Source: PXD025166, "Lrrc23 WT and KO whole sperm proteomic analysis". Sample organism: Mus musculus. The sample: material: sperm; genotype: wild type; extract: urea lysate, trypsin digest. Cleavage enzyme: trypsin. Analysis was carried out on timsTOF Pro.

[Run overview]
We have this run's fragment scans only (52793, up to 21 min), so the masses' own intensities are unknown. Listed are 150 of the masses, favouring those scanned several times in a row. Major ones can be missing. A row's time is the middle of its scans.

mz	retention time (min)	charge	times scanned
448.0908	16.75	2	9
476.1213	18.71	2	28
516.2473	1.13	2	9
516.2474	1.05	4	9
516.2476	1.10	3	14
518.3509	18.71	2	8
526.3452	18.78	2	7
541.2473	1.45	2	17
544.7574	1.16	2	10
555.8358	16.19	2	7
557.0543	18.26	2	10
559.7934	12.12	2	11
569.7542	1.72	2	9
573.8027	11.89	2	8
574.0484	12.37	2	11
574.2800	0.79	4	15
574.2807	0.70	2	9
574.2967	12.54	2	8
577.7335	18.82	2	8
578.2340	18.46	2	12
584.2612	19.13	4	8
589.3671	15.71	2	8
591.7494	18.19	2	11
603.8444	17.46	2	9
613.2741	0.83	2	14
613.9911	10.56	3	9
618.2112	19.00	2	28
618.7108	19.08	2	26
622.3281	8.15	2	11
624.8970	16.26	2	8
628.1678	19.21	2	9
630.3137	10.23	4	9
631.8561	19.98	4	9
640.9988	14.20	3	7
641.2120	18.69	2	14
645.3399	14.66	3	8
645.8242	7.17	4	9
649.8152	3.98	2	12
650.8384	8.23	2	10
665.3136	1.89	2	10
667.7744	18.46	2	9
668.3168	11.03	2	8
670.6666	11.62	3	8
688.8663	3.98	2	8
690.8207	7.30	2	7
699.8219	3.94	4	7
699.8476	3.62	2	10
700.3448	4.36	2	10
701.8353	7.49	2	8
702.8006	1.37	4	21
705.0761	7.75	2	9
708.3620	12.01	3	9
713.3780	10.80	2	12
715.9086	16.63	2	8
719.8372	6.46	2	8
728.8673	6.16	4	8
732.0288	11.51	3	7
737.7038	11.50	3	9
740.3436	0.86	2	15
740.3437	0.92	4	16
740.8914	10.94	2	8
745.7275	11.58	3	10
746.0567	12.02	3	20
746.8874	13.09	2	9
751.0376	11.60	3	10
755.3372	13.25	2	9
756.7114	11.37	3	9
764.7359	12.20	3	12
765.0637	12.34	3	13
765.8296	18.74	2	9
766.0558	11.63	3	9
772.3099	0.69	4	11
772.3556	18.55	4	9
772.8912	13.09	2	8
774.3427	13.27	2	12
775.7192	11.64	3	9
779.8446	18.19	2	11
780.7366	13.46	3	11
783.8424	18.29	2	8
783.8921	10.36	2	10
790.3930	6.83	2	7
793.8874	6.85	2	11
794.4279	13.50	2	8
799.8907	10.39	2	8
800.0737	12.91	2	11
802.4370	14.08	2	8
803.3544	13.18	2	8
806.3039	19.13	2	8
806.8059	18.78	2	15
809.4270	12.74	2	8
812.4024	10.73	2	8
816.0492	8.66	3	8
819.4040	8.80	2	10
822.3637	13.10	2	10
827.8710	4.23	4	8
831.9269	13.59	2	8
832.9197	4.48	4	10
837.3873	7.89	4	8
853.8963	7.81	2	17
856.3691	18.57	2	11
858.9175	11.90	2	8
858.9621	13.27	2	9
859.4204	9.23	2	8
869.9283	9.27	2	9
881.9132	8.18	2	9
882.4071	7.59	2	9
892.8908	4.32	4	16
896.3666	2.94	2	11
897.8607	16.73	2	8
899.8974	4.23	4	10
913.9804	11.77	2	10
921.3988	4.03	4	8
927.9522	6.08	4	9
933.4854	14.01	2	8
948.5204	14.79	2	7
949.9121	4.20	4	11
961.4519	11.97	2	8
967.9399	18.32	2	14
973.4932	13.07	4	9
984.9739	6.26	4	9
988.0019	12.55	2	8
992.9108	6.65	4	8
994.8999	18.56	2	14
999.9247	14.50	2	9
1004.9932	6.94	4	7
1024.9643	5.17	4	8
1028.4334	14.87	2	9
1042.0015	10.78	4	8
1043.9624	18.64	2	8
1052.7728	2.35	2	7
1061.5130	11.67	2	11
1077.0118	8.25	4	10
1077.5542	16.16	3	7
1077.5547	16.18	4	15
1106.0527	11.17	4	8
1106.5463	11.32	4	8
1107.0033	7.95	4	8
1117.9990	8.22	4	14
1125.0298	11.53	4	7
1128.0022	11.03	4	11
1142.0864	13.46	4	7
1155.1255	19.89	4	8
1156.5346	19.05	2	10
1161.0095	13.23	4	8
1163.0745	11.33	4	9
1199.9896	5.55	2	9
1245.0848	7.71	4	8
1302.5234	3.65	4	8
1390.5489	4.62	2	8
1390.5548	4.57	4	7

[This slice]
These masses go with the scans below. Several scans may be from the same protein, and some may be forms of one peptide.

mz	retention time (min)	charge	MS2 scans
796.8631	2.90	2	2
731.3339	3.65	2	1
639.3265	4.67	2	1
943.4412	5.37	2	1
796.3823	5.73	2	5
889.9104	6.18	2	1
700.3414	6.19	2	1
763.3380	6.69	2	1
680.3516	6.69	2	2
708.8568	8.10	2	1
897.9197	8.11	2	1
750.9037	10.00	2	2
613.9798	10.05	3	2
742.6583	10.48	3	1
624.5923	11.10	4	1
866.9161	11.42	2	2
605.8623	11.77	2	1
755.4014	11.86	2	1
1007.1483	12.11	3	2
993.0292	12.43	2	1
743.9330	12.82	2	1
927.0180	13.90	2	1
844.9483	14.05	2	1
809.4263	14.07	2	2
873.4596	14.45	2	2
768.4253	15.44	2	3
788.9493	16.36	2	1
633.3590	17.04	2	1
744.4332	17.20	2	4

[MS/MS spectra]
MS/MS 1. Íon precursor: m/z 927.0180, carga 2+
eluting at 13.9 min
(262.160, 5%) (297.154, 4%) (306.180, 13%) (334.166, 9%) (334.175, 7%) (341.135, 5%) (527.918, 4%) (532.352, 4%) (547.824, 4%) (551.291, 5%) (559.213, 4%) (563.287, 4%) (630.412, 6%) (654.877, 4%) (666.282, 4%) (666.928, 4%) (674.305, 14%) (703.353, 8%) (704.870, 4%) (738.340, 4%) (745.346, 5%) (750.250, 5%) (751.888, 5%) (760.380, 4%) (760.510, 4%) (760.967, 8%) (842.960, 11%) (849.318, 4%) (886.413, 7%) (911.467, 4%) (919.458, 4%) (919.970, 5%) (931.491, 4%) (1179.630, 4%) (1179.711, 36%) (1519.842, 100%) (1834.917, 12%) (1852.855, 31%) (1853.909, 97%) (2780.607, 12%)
Possible sequences:
* [+57.0215]-LYPDQPNPLQVTAIVK (prob. 0.40)
Protein: Suppressor of fused homolog (Sufu, Q9Z0P7), if the peptide is right
Annotated peaks: y6+ = 630.412 | y11+ = 1179.711 | y14+ = 1519.842 | b2+ = 334.175 | b5+ = 674.305 | a2+ = 306.180

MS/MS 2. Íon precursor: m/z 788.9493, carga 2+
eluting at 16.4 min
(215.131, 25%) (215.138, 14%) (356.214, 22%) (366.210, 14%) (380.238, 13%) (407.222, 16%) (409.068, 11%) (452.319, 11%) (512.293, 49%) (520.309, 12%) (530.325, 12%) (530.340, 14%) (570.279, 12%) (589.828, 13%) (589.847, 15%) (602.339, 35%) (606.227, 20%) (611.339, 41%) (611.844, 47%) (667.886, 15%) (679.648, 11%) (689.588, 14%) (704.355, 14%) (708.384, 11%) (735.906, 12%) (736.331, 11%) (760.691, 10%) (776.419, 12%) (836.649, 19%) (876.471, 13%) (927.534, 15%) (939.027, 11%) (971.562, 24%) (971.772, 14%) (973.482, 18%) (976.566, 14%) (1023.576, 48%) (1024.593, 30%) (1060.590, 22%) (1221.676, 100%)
Possible sequences:
* ELIPTPADLPILER (prob. 0.90)
Protein: Multidrug and toxin extrusion protein 2 (Slc47a2, Q3V050)
Annotated peaks: y4+ = 530.325 | y9+ = 1023.576 | y9++ = 512.293 | y11+ = 1221.676 | y11++ = 611.339 | y12++ = 667.886 | b3+ = 356.214 | y11-H2O++ = 602.339 | a2+ = 215.138 | y11++ isotope = 611.844

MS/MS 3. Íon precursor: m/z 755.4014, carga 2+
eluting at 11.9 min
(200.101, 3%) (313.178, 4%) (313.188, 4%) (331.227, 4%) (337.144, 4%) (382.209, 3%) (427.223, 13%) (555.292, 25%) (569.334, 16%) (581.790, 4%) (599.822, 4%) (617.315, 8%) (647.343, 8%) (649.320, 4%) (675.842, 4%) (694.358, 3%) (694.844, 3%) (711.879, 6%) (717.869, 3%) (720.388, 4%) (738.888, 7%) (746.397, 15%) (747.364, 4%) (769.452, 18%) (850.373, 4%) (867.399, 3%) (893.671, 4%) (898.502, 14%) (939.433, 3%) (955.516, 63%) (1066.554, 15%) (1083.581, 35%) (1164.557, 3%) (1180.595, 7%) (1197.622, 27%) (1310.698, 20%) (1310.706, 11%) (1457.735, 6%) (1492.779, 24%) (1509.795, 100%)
Possible sequences:
* AQINQGESITHALK (prob. 0.99)
Protein: Adenylyl cyclase-associated protein 1 (Cap1, P40124)
Annotated peaks: y5+ = 569.334 | y7+ = 769.452 | y8+ = 898.502 | y9+ = 955.516 | y10+ = 1083.581 | y11+ = 1197.622 | y12+ = 1310.706 | b2+ = 200.101 | b3+ = 313.188 | b4+ = 427.223 | b5+ = 555.292 | y10-NH3+ = 1066.554 | y11-NH3+ = 1180.595 | y12-NH3++ = 647.343 | prec-H2O++ = 746.397 | prec+ = 1509.795

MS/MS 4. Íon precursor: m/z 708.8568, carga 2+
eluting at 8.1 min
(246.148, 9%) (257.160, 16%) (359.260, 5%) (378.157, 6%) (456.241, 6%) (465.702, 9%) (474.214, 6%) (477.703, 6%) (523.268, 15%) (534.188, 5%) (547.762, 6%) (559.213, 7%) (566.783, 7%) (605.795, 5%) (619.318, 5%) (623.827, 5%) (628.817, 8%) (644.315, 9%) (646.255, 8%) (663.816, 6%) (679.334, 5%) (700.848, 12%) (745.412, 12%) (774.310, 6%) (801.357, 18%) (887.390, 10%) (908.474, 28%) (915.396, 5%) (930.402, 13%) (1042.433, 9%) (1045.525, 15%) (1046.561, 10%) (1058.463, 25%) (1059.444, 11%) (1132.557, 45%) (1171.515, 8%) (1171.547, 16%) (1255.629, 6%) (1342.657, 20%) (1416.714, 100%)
Possible sequences:
* [+57.0215]-NISHYEEQLVK (prob. 0.60)
Protein: cAMP-dependent protein kinase type II-alpha regulatory subunit (Prkar2a, P12367), if the peptide is right
Annotated peaks: y3+ = 359.260 | y6+ = 745.412 | y7+ = 908.474 | y8+ = 1045.525 | y8++ = 523.268 | y9+ = 1132.557 | y9++ = 566.783 | b6+ = 801.357 | b7+ = 930.402 | b7++ = 465.702 | b8+ = 1058.463 | b9+ = 1171.547 | a2+ = 257.160 | prec+ = 1416.714 | int HYEE = 559.213

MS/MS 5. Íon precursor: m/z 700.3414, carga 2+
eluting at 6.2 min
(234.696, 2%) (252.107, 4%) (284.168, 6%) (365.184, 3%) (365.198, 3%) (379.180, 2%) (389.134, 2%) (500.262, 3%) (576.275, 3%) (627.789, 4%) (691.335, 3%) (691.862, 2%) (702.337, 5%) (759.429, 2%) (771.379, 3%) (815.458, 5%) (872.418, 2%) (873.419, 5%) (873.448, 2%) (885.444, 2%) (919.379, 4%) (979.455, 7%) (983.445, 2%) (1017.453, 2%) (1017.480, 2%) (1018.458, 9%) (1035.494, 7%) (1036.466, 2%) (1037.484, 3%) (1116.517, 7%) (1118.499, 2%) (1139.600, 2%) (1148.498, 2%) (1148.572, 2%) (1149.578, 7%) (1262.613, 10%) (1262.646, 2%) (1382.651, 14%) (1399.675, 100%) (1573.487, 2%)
Possible sequences:
* HNLYTC[+57.0215]EVVHK (prob. 0.99)
Annotated peaks: y2+ = 284.168 | y6+ = 771.379 | y7+ = 872.418 | y8+ = 1035.494 | y9+ = 1148.572 | y10+ = 1262.613 | b2+ = 252.107 | b3+ = 365.198 | b8+ = 1017.453 | b9+ = 1116.517 | y8-H2O+ = 1017.480 | y8-NH3+ = 1018.458 | prec-H2O++ = 691.335 | prec+ = 1399.675

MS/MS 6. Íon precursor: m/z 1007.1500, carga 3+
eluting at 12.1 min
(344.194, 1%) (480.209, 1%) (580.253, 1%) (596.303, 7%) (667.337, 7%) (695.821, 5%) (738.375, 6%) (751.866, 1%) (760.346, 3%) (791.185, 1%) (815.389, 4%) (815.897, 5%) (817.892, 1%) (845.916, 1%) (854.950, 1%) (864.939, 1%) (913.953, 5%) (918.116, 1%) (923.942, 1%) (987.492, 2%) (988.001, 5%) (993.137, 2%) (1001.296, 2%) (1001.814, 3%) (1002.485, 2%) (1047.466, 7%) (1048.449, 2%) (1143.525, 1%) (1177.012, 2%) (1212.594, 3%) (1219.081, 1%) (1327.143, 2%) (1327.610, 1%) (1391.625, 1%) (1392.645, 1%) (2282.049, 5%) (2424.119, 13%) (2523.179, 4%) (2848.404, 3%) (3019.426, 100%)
Possible sequences:
* [+57.0215]-DPVQVAAPSDHGVGIEPVFPENTENSEK (prob. 0.35)
Protein: Tripeptidyl-peptidase 2 (Tpp2, Q64514), if the peptide is right
Annotated peaks: y9+ = 1047.466 | y12++ = 695.821 | y13++ = 760.346 | y21+ = 2282.049 | y23+ = 2424.119 | y24+ = 2523.179 | b5+ = 596.303 | b6+ = 667.337 | b7+ = 738.375 | b16++ = 815.389 | b4-NH3+ = 480.209 | prec+ = 3019.426 | int PVF = 344.194 | b16++ isotope = 815.897

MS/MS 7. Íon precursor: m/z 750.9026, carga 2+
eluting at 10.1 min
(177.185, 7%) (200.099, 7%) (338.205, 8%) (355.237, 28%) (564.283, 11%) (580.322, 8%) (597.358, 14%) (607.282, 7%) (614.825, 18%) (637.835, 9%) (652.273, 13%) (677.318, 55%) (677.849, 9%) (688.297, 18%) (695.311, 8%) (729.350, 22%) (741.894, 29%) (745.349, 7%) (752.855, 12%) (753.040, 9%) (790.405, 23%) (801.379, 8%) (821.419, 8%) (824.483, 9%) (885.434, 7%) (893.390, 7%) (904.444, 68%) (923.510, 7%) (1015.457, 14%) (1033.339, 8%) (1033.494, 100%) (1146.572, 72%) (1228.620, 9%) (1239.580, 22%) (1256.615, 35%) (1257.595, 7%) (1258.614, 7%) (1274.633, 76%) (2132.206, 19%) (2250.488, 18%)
Possible sequences:
* LLQLENINTGETR (prob. 0.99)
Protein: Tyrosine-protein phosphatase non-receptor type 2 (Ptpn2, Q06180)
Annotated peaks: y6+ = 677.318 | y7+ = 790.405 | y8+ = 904.444 | y9+ = 1033.494 | y10+ = 1146.572 | y11+ = 1274.633 | b3+ = 355.237 | b5+ = 597.358 | b7+ = 824.483 | y11-H2O+ = 1256.615 | y11-NH3+ = 1257.595 | b3-NH3+ = 338.205 | prec-H2O++ = 741.894

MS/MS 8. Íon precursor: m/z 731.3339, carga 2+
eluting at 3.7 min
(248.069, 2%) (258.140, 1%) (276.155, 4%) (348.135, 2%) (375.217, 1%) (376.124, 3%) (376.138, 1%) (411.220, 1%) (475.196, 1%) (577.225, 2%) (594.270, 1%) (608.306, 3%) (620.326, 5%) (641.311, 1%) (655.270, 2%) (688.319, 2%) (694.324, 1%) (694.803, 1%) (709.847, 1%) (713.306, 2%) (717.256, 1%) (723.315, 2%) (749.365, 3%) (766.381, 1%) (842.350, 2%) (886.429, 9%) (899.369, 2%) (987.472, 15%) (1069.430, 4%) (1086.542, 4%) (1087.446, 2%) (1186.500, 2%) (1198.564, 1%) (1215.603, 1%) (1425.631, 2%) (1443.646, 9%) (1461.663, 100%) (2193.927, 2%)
Possible sequences:
* SC[+57.0215]QVTHEGSTVEK (prob. 0.99)
Protein: IgL2 (IGLC2, A0A4E9FSP6)
Annotated peaks: y2+ = 276.155 | y3+ = 375.217 | y6+ = 620.326 | y7+ = 749.365 | y8+ = 886.429 | y9+ = 987.472 | y10+ = 1086.542 | b2+ = 248.069 | b3+ = 376.124 | b4+ = 475.196 | b6+ = 713.306 | b7+ = 842.350 | b8+ = 899.369 | b10+ = 1087.446 | b11+ = 1186.500 | y2-H2O+ = 258.140 | b10-H2O+ = 1069.430 | a3+ = 348.135 | prec+ = 1461.663

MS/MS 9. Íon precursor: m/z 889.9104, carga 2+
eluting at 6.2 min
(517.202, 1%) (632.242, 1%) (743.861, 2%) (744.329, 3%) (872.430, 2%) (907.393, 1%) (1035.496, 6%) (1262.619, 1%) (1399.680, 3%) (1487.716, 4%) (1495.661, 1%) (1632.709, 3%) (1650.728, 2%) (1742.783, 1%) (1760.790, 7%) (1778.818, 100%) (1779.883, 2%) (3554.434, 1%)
Relative to scan 5, the neutral mass is about 379.14 Da heavier. Recurring here: that scan's y7+, y8+ and y10+. Moved by the same mass: scan 5's b3+ to 744.329 (b6+ here), b9+ to 1495.661 (b12+ here).
Possible sequences:
* YESHNLYTC[+57.0215]EVVHK (prob. 0.99)
Annotated peaks: y7+ = 872.430 | y8+ = 1035.496 | y10+ = 1262.619 | y11+ = 1399.680 | y12++ = 743.861 | b4+ = 517.202 | b6+ = 744.329 | b7+ = 907.393 | b12+ = 1495.661 | b13+ = 1632.709 | prec+ = 1778.818

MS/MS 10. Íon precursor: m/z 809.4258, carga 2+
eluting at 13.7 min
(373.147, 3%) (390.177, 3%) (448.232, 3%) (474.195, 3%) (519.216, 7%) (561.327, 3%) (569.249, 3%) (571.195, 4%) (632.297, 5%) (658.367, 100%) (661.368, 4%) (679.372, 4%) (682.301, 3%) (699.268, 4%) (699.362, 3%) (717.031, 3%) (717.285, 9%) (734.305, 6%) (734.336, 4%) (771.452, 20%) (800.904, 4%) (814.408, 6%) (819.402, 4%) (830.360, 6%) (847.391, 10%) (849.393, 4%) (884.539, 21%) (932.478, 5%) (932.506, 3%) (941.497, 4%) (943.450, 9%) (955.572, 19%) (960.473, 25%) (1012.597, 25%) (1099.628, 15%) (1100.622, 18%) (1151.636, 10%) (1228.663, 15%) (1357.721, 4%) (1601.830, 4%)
Possible sequences:
* FNQESGALIPLC[+57.0215]LR (prob. 0.99)
Protein: Suppressor of fused homolog (Sufu, Q9Z0P7)
Annotated peaks: y3+ = 448.232 | y5+ = 658.367 | y6+ = 771.452 | y7+ = 884.539 | y8+ = 955.572 | y9+ = 1012.597 | y10+ = 1099.628 | y11+ = 1228.663 | b3+ = 390.177 | b4+ = 519.216 | b7+ = 734.305 | b8+ = 847.391 | b9+ = 960.473 | b3-NH3+ = 373.147 | b7-NH3+ = 717.285 | b8-NH3+ = 830.360 | b9-NH3+ = 943.450 | a8+ = 819.402 | a9+ = 932.478 | prec-NH3++ = 800.904 | y10+ isotope = 1100.622

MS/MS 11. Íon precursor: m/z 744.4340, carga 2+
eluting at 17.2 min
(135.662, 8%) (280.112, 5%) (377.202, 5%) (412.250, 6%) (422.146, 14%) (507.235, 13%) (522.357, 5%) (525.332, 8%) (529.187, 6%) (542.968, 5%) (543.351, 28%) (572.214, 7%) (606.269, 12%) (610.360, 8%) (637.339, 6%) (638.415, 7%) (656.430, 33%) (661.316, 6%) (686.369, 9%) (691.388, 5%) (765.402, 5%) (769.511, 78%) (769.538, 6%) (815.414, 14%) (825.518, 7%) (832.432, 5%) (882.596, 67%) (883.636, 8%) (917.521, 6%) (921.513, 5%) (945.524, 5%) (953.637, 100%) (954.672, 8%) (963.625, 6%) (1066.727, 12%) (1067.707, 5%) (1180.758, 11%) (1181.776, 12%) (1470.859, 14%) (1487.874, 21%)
Possible sequences:
* FC[+57.0215]NLALLLPVVTK (prob. 0.99)
Protein: Regulator of microtubule dynamics protein 2 (Rmdn2, Q8BSE0)
Annotated peaks: y5+ = 543.351 | y6+ = 656.430 | y7+ = 769.511 | y8+ = 882.596 | y9+ = 953.637 | y10+ = 1066.727 | y11+ = 1180.758 | b3+ = 422.146 | b5+ = 606.269 | b7+ = 832.432 | b8+ = 945.524 | y5-H2O+ = 525.332 | y6-H2O+ = 638.415 | b7-NH3+ = 815.414 | a2+ = 280.112 | a8+ = 917.521 | int NLAL = 412.250

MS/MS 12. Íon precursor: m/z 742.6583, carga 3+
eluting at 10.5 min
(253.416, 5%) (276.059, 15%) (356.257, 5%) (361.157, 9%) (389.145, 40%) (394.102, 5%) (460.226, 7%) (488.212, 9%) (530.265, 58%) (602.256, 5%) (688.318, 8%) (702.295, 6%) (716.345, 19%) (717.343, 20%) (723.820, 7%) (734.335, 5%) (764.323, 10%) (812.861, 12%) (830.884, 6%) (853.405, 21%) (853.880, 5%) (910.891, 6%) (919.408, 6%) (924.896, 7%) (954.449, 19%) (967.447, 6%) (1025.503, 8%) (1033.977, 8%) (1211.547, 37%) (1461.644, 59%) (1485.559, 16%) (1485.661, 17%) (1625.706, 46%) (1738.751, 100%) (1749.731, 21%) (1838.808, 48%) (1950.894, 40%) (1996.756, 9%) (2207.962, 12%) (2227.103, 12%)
Possible sequences:
* C[+57.0215]DLVNYSYGEATHWPNSGR (prob. 0.99)
Protein: Tripeptidyl-peptidase 2 (Tpp2, Q64514)
Annotated peaks: y5+ = 530.265 | y6+ = 716.345 | y7+ = 853.405 | y8+ = 954.449 | y9+ = 1025.503 | y11+ = 1211.547 | y13+ = 1461.644 | y14++ = 812.861 | y15+ = 1738.751 | y16++ = 919.408 | y17+ = 1950.894 | b2+ = 276.059 | b3+ = 389.145 | b4+ = 488.212 | b5+ = 602.256 | y16-NH3++ = 910.891 | y17-NH3++ = 967.447 | a3+ = 361.157

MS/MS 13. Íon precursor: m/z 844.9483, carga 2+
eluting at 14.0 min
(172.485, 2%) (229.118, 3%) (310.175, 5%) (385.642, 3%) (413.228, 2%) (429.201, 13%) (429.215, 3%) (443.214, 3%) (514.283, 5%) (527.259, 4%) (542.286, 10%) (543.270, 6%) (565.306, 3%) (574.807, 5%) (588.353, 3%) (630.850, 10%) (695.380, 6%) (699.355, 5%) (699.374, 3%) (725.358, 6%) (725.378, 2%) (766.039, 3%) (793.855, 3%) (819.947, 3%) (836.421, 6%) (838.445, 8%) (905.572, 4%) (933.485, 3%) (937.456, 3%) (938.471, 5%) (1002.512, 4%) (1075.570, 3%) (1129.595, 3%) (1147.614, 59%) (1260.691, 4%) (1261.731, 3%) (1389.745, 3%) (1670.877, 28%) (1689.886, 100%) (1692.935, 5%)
Possible sequences:
* EAVELPLTHFELYK (prob. 0.90)
Protein: 26S proteasome regulatory subunit 6B (Psmc4, P54775)
Annotated peaks: y2+ = 310.175 | y5+ = 699.374 | y6+ = 836.421 | y9+ = 1147.614 | y10+ = 1260.691 | y10++ = 630.850 | y11+ = 1389.745 | y11++ = 695.380 | b4+ = 429.201 | b5+ = 542.286 | y9-H2O+ = 1129.595 | y9-H2O++ = 565.306 | int HFEL = 527.259 | int PLTHFE = 725.358

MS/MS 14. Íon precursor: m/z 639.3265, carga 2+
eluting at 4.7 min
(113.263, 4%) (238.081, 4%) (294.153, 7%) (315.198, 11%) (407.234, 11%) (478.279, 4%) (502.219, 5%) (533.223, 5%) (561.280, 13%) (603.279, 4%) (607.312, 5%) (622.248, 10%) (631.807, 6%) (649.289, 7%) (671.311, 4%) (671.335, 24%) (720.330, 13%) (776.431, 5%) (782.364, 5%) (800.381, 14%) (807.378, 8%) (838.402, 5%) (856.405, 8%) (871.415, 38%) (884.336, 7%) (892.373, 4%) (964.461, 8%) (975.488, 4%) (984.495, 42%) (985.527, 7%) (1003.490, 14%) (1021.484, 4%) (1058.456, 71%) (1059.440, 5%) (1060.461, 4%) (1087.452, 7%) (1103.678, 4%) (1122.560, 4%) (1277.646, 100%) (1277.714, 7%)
Possible sequences:
* [+57.0215]-VHLAEPSGDPAK (prob. 0.85)
Protein: 14 kDa phosphohistidine phosphatase (Phpt1, Q9DAK9)
Annotated peaks: y3+ = 315.198 | y7+ = 671.335 | y8+ = 800.381 | y9+ = 871.415 | y10+ = 984.495 | y11++ = 561.280 | b2+ = 294.153 | b3+ = 407.234 | b4+ = 478.279 | b5+ = 607.312 | y8-H2O+ = 782.364 | prec+ = 1277.646

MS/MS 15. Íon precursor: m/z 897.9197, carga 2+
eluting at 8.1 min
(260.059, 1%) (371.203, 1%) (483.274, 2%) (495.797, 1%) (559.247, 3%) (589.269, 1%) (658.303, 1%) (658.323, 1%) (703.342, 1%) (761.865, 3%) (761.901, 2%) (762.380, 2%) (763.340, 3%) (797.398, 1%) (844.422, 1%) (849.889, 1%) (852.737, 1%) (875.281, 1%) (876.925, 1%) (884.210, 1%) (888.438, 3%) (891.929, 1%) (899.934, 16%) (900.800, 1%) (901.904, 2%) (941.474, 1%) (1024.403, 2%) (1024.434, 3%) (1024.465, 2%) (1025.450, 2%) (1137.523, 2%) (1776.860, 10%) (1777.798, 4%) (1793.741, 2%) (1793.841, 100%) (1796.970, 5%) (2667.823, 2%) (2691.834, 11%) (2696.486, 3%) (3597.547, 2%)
Possible sequences:
* [+57.0215]-IVC[+57.0215]EVLSSDHDGGPPR (prob. 0.35)
Protein: Ropporin-1 (Ropn1, Q9ESG2), if the peptide is right
Annotated peaks: y5+ = 483.274 | y10+ = 1024.434 | y11+ = 1137.523 | y14++ = 763.340 | b4+ = 559.247 | b5+ = 658.323

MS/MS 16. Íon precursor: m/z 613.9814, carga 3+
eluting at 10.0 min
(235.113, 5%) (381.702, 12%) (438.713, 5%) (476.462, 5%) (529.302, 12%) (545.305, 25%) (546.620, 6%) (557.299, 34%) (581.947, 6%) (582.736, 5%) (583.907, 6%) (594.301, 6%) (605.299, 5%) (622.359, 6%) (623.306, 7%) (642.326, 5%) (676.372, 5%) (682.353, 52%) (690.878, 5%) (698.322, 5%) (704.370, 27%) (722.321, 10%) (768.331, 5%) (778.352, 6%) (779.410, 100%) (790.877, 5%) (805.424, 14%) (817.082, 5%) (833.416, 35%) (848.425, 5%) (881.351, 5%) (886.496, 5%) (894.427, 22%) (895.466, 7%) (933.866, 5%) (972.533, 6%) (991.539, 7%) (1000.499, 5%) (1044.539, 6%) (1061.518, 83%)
Possible sequences:
* RGETIFEIDPHLQER (prob. 0.99)
Protein: Suppressor of fused homolog (Sufu, Q9Z0P7)
Annotated peaks: y4+ = 545.305 | y5+ = 682.353 | y6+ = 779.410 | y7+ = 894.427 | y10++ = 642.326 | b5+ = 557.299 | b6+ = 704.370 | b7+ = 833.416 | b9+ = 1061.518 | y6-NH3++ = 381.702 | y7-H2O++ = 438.713 | a5+ = 529.302 | a6+ = 676.372 | int PHLQE = 605.299

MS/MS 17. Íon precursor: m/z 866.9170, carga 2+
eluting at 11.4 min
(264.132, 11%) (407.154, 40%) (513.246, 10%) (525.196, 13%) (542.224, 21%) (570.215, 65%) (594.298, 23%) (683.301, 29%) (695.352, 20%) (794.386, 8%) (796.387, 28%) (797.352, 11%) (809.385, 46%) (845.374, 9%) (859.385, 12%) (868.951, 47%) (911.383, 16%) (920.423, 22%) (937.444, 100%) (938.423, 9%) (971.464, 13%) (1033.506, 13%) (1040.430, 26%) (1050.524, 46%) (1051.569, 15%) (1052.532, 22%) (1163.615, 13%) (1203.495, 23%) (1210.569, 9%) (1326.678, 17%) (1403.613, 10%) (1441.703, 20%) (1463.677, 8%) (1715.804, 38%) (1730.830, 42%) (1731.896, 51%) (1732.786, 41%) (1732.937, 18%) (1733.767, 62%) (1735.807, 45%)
Possible sequences:
* [+57.0215]-AYDYLIQNTSFANR (prob. 0.70)
Protein: Tripeptidyl-peptidase 2 (Tpp2, Q64514), if the peptide is right
Annotated peaks: y5+ = 594.298 | y6+ = 695.352 | y7+ = 809.385 | y8+ = 937.444 | y9+ = 1050.524 | y10+ = 1163.615 | y11+ = 1326.678 | y12+ = 1441.703 | b3+ = 407.154 | b4+ = 570.215 | b5+ = 683.301 | b6+ = 796.387 | y8-NH3+ = 920.423 | y9-NH3+ = 1033.506 | a2+ = 264.132 | a4+ = 542.224

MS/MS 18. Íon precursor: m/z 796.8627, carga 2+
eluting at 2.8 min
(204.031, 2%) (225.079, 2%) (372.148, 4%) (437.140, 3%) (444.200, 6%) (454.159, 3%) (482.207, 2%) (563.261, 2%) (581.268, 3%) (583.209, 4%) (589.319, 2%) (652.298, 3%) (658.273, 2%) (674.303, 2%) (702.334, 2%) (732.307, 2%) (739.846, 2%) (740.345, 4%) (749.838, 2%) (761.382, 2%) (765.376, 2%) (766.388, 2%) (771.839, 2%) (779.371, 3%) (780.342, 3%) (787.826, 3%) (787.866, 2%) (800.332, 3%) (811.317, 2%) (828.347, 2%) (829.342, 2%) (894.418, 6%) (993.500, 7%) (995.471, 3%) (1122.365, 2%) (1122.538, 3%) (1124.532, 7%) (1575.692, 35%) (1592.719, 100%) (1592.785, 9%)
Possible sequences:
* NGGNQEVEIAHC[+57.0215]HK (prob. 0.99)
Protein: cAMP-dependent protein kinase type II-alpha regulatory subunit (Prkar2a, P12367)
Annotated peaks: y3+ = 444.200 | y4+ = 581.268 | y5+ = 652.298 | y6+ = 765.376 | y7+ = 894.418 | y8+ = 993.500 | y9+ = 1122.538 | y13++ = 739.846 | b8+ = 828.347 | y11-NH3++ = 674.303 | y12-H2O++ = 702.334 | b5-NH3+ = 454.159 | b6-NH3+ = 583.209 | b8-NH3+ = 811.317 | prec-H2O++ = 787.866 | prec+ = 1592.719 | y13++ isotope = 740.345

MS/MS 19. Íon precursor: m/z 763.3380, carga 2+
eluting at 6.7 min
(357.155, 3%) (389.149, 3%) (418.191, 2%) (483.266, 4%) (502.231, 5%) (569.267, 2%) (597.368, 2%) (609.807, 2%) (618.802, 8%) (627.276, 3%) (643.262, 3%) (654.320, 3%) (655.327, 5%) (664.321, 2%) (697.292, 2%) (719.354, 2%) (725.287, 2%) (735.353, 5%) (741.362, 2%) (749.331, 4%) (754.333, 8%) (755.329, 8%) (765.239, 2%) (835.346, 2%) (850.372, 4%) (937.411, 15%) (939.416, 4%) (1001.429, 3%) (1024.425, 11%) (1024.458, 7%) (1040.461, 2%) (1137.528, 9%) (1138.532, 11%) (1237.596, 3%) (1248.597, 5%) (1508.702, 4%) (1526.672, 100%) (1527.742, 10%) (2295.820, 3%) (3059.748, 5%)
Possible sequences:
* C[+57.0215]EVLSSDHDGGPPR (prob. 0.99)
Protein: Ropporin-1 (Ropn1, Q9ESG2)
Annotated peaks: y5+ = 483.266 | y7+ = 735.353 | y8+ = 850.372 | y9+ = 937.411 | y11+ = 1137.528 | y11++ = 569.267 | y12++ = 618.802 | b3+ = 389.149 | b4+ = 502.231 | prec-H2O++ = 754.333 | y11+ isotope = 1138.532

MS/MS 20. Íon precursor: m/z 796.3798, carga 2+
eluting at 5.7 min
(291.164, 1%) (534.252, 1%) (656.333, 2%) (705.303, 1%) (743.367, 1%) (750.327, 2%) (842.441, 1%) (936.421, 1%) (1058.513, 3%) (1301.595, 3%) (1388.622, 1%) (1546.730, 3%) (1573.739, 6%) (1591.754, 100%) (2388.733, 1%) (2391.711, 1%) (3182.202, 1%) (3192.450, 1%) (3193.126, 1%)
Possible sequences: not identified

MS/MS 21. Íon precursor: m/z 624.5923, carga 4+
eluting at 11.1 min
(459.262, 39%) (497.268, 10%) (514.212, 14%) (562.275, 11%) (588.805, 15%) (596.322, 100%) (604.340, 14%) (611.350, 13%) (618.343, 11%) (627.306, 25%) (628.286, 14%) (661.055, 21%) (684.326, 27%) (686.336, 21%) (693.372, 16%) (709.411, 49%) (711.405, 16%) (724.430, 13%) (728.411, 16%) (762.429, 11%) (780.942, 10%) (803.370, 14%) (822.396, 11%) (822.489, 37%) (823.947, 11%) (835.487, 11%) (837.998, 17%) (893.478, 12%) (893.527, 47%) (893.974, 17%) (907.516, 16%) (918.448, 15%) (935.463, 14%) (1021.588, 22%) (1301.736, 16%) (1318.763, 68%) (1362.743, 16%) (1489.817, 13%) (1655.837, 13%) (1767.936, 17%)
Possible sequences:
* [-17.0265]-QTTSNLGHLNKPSIQALIHGLNR (prob. 0.99)
Protein: 26S proteasome non-ATPase regulatory subunit 14 (Psmd14, O35593)
Annotated peaks: y4+ = 459.262 | y5+ = 596.322 | y6+ = 709.411 | y7+ = 822.489 | y8+ = 893.527 | y9+ = 1021.588 | y11++ = 611.350 | y12+ = 1318.763 | y14++ = 780.942 | y16+++ = 604.340 | y18+++ = 661.055 | b6+ = 628.286 | b9+ = 935.463 | b17++ = 893.974 | y12-NH3+ = 1301.736 | b9-NH3+ = 918.448 | b16-H2O+ = 1655.837 | int PSIQA = 497.268

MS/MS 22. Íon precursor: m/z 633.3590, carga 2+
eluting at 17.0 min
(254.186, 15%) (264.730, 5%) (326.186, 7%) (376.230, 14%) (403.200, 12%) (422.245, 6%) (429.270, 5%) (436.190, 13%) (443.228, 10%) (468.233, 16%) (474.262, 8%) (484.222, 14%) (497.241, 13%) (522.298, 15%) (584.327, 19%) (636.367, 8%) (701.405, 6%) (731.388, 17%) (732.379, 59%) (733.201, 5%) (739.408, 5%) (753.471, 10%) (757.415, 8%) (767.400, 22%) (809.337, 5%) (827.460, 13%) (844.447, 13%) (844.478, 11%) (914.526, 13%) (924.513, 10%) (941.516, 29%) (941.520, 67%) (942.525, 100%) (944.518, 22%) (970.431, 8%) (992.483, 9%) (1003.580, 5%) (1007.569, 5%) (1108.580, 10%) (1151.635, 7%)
Possible sequences:
* NPLPIFVYFR (prob. 0.99)
Protein: Hyaluronidase-5 (Hyal5, Q812F3)
Annotated peaks: y4+ = 584.327 | y5+ = 731.388 | y6+ = 844.478 | y7+ = 941.520 | b4+ = 422.245 | b8+ = 944.518 | y3-NH3+ = 468.233 | y6-NH3+ = 827.460 | y7-NH3+ = 924.513

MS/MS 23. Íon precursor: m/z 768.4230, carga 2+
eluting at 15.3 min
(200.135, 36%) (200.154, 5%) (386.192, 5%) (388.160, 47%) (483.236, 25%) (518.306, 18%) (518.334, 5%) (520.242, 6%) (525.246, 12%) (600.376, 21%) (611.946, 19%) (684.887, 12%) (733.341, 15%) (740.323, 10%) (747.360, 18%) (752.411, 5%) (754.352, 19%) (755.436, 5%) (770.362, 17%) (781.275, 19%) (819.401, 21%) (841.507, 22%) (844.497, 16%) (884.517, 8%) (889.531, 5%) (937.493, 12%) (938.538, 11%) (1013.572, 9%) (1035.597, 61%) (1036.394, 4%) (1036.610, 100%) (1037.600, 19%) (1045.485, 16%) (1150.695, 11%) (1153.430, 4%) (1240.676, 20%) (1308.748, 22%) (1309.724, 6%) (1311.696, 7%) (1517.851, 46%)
Possible sequences:
* QVC[+57.0215]IPPELPELLK (prob. 0.99)
Protein: Ropporin-1 (Ropn1, Q9ESG2)
Annotated peaks: y7+ = 841.507 | y8+ = 938.538 | y9+ = 1035.597 | y9++ = 518.306 | y11+ = 1308.748 | b3+ = 388.160 | b8+ = 937.493 | b4-H2O+ = 483.236

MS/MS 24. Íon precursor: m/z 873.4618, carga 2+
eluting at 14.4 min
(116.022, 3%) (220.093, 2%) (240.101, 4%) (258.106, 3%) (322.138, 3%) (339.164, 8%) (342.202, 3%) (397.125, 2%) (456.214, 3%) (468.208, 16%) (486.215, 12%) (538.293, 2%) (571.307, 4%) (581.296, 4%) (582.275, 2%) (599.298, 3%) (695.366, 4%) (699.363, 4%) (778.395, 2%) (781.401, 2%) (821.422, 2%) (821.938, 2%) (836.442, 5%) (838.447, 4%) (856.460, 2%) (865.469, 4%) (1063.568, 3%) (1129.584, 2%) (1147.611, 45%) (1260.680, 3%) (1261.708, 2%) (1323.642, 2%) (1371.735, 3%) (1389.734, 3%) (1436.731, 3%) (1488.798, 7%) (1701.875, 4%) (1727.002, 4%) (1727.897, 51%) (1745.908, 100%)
Possible sequences:
* E[+57.0215]AVELPLTHFELYK (prob. 0.45)
* [+57.0215]-EAVELPLTHFELYK (prob. 0.10)
Protein: 26S proteasome regulatory subunit 6B (Psmc4, P54775), if the peptide is right
Annotated peaks (top candidate): y5+ = 699.363 | y9+ = 1147.611 | y10+ = 1260.680 | y11+ = 1389.734 | y11++ = 695.366 | y12+ = 1488.798 | b2+ = 258.106 | b4+ = 486.215 | b5+ = 599.298 | b11+ = 1323.642 | b12+ = 1436.731 | y9-H2O+ = 1129.584 | y11-H2O+ = 1371.735 | b3-H2O+ = 339.164 | b4-H2O+ = 468.208 | b5-H2O+ = 581.296 | a5+ = 571.307

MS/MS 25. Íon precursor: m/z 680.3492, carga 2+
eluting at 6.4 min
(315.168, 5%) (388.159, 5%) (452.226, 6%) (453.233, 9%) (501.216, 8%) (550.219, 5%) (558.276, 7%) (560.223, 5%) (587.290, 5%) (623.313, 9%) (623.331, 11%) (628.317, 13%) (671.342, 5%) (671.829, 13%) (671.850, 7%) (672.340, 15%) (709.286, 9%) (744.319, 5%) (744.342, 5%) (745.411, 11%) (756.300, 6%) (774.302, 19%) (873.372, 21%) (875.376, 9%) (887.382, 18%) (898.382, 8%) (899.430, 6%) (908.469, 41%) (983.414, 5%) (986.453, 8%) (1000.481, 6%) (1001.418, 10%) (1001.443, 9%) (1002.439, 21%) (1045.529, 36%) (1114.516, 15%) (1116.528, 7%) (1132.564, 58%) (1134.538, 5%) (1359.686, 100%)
Possible sequences:
* NISHYEEQLVK (prob. 0.99)
Protein: cAMP-dependent protein kinase type II-alpha regulatory subunit (Prkar2a, P12367)
Annotated peaks: y6+ = 745.411 | y7+ = 908.469 | y8+ = 1045.529 | y9+ = 1132.564 | y10++ = 623.331 | b3+ = 315.168 | b4+ = 452.226 | b6+ = 744.342 | b7+ = 873.372 | b8+ = 1001.443 | b8++ = 501.216 | b9+ = 1114.516 | y9-NH3++ = 558.276 | b8-H2O+ = 983.414 | prec-H2O++ = 671.342 | prec-NH3++ = 671.829 | prec+ = 1359.686 | int SHY = 388.159 | int YEEQ = 550.219 | prec-H2O++ isotope = 671.850

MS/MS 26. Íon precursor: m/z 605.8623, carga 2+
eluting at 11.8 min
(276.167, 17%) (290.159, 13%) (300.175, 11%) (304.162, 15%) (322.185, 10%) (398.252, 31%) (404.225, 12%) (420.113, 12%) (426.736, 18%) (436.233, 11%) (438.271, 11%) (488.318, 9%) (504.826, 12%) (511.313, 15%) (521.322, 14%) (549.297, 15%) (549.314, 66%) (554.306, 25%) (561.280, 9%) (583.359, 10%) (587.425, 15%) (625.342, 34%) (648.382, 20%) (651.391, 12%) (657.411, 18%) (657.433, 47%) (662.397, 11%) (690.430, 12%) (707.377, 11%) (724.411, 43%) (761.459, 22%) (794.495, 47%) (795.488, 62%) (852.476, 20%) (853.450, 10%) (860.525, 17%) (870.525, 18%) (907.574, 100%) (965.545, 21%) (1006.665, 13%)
Possible sequences:
* [+57.0215]-FVLHAVQLVK (prob. 0.30)
Protein: Tripeptidyl-peptidase 2 (Tpp2, Q64514), if the peptide is right
Annotated peaks: y6+ = 657.433 | y7+ = 794.495 | y8+ = 907.574 | b2+ = 304.162 | b4+ = 554.306 | b5+ = 625.342 | b6+ = 724.411 | b7+ = 852.476 | b7++ = 426.736 | b8+ = 965.545 | a2+ = 276.167 | int LHA = 322.185

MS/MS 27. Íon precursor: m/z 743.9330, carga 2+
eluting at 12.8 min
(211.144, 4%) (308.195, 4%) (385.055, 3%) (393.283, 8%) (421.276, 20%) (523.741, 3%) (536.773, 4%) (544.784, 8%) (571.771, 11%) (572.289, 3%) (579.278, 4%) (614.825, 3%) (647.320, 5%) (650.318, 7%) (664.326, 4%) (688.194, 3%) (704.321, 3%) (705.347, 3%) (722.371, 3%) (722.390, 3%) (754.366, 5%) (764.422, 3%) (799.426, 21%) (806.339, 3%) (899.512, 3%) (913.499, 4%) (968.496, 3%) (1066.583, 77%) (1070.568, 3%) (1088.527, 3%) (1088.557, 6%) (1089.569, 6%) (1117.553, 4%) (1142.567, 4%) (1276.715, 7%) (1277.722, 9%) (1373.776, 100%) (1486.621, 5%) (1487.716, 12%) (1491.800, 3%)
Possible sequences:
* LPPIPAVPTSEPLR (prob. 0.90)
Protein: Sperm-associated antigen 1 (Spag1, Q80ZX8)
Annotated peaks: y7+ = 799.426 | y10+ = 1066.583 | y12+ = 1276.715 | y13+ = 1373.776 | b2+ = 211.144 | b3+ = 308.195 | b4+ = 421.276 | a4+ = 393.283 | y12+ isotope = 1277.722

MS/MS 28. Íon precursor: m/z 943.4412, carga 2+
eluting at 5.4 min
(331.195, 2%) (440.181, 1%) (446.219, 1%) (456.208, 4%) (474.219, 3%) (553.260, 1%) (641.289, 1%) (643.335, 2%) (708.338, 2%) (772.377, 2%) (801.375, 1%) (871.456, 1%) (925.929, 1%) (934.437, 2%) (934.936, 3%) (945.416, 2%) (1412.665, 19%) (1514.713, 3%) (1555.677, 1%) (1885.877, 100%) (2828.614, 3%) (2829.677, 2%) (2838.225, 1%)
Possible sequences:
* LGDSTPGGGDSAVESGPAPSK (prob. 0.90)
Protein: Dynein axonemal assembly factor 3 (Dnaaf3, Q3UYV8)
Annotated peaks: y3+ = 331.195 | y7+ = 643.335 | y8+ = 772.377 | y9+ = 871.456 | y16+ = 1412.665 | b5+ = 474.219 | b18+ = 1555.677 | b5-H2O+ = 456.208 | b6-H2O+ = 553.260 | a5+ = 446.219 | prec-H2O++ = 934.437 | prec-NH3++ = 934.936

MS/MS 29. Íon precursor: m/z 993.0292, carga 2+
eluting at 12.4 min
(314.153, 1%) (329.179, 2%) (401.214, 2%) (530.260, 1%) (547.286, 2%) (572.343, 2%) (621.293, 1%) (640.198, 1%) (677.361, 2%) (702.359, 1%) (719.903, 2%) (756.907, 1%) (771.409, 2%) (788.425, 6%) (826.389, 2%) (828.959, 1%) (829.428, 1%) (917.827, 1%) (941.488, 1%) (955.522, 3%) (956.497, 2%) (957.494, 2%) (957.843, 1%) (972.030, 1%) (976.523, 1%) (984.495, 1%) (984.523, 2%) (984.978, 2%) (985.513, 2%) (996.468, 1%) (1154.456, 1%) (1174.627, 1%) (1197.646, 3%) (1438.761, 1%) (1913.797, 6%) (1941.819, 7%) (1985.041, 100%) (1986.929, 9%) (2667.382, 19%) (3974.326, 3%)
Possible sequences:
* [+57.0215]-SALFAQINQGESITHALK (prob. 0.30)
Protein: Adenylyl cyclase-associated protein 1 (Cap1, P40124), if the peptide is right
Annotated peaks: y9+ = 955.522 | y13+ = 1438.761 | b3+ = 329.179 | b5+ = 547.286 | b7+ = 788.425 | b7-NH3+ = 771.409 | prec-NH3++ = 984.523 | prec+ = 1985.041

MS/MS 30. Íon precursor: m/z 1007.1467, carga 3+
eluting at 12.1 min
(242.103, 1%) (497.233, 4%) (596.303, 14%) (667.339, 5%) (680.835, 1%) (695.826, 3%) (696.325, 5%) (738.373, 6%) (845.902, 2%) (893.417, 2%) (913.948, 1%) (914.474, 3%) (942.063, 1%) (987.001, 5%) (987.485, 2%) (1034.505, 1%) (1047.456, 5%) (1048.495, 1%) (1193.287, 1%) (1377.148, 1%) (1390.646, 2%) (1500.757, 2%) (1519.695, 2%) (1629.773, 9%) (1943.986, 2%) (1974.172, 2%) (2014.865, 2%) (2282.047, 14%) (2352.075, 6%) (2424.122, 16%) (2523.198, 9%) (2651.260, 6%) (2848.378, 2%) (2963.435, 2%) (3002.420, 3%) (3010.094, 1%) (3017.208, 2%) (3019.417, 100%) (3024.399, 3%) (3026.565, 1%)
Possible sequences:
* [+57.0215]-DPVQVAAPSDHGVGIEPVFPENTENSEK (prob. 0.35)
Protein: Tripeptidyl-peptidase 2 (Tpp2, Q64514), if the peptide is right
Annotated peaks: y9+ = 1047.456 | y12+ = 1390.646 | y12++ = 695.826 | y13+ = 1519.695 | y21+ = 2282.047 | y23+ = 2424.122 | y24+ = 2523.198 | y25+ = 2651.260 | b4+ = 497.233 | b5+ = 596.303 | b6+ = 667.339 | b7+ = 738.373 | b15+ = 1500.757 | b16+ = 1629.773 | b19++ = 987.001 | prec+ = 3019.417

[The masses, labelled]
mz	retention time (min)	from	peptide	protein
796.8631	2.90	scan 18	NGGNQEVEIAHC[+57.0215]HK	Prkar2a
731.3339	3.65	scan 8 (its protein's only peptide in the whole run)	SC[+57.0215]QVTHEGSTVEK	IGLC2 (rests on one peptide)
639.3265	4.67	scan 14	[+57.0215]-VHLAEPSGDPAK	Phpt1
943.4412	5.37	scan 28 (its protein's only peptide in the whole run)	LGDSTPGGGDSAVESGPAPSK	Dnaaf3 (rests on one peptide)
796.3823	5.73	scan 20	unknown	-
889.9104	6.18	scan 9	YESHNLYTC[+57.0215]EVVHK	-
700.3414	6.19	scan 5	HNLYTC[+57.0215]EVVHK	-
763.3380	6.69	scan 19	C[+57.0215]EVLSSDHDGGPPR	Ropn1
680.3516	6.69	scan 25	NISHYEEQLVK	Prkar2a
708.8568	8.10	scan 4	[+57.0215]-NISHYEEQLVK (uncertain)	Prkar2a, if the peptide is right
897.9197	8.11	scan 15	[+57.0215]-IVC[+57.0215]EVLSSDHDGGPPR (only a guess)	Ropn1, if the peptide is right
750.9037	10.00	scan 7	LLQLENINTGETR	Ptpn2
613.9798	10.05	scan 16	RGETIFEIDPHLQER	Sufu
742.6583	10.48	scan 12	C[+57.0215]DLVNYSYGEATHWPNSGR	Tpp2
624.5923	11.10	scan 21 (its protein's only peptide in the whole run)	[-17.0265]-QTTSNLGHLNKPSIQALIHGLNR	Psmd14 (rests on one peptide)
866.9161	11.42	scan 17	[+57.0215]-AYDYLIQNTSFANR (uncertain)	Tpp2, if the peptide is right
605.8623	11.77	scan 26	[+57.0215]-FVLHAVQLVK (only a guess)	Tpp2, if the peptide is right
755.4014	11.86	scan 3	AQINQGESITHALK	Cap1
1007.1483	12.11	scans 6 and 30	[+57.0215]-DPVQVAAPSDHGVGIEPVFPENTENSEK (only a guess)	Tpp2, if the peptide is right
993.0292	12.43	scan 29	[+57.0215]-SALFAQINQGESITHALK (only a guess)	Cap1, if the peptide is right
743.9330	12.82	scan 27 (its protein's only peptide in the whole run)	LPPIPAVPTSEPLR	Spag1 (rests on one peptide)
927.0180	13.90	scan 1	[+57.0215]-LYPDQPNPLQVTAIVK (only a guess)	Sufu, if the peptide is right
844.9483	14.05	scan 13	EAVELPLTHFELYK	Psmc4
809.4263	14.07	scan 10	FNQESGALIPLC[+57.0215]LR	Sufu
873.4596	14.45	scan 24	E[+57.0215]AVELPLTHFELYK (only a guess)	Psmc4, if the peptide is right
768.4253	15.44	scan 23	QVC[+57.0215]IPPELPELLK	Ropn1
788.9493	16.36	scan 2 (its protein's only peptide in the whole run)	ELIPTPADLPILER	Slc47a2 (rests on one peptide)
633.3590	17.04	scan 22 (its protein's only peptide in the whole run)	NPLPIFVYFR	Hyal5 (rests on one peptide)
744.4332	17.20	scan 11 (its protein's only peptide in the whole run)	FC[+57.0215]NLALLLPVVTK	Rmdn2 (rests on one peptide)

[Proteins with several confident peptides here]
- Scans 10 and 16: 2 peptides of Suppressor of fused homolog (Sufu, Q9Z0P7). These scans cover residues 240-254 and 373-386 of its 484 residues. Scan 1 may belong here too.
- Scans 18 and 25: 2 peptides of cAMP-dependent protein kinase type II-alpha regulatory subunit (Prkar2a, P12367). These scans cover residues 316-329 and 378-388 of its 401 residues. Scan 4 may belong here too.
- Scans 19 and 23: 2 peptides of Ropporin-1 (Ropn1, Q9ESG2). These scans cover residues 7-19 and 142-155 of its 212 residues. Scan 15 may belong here too.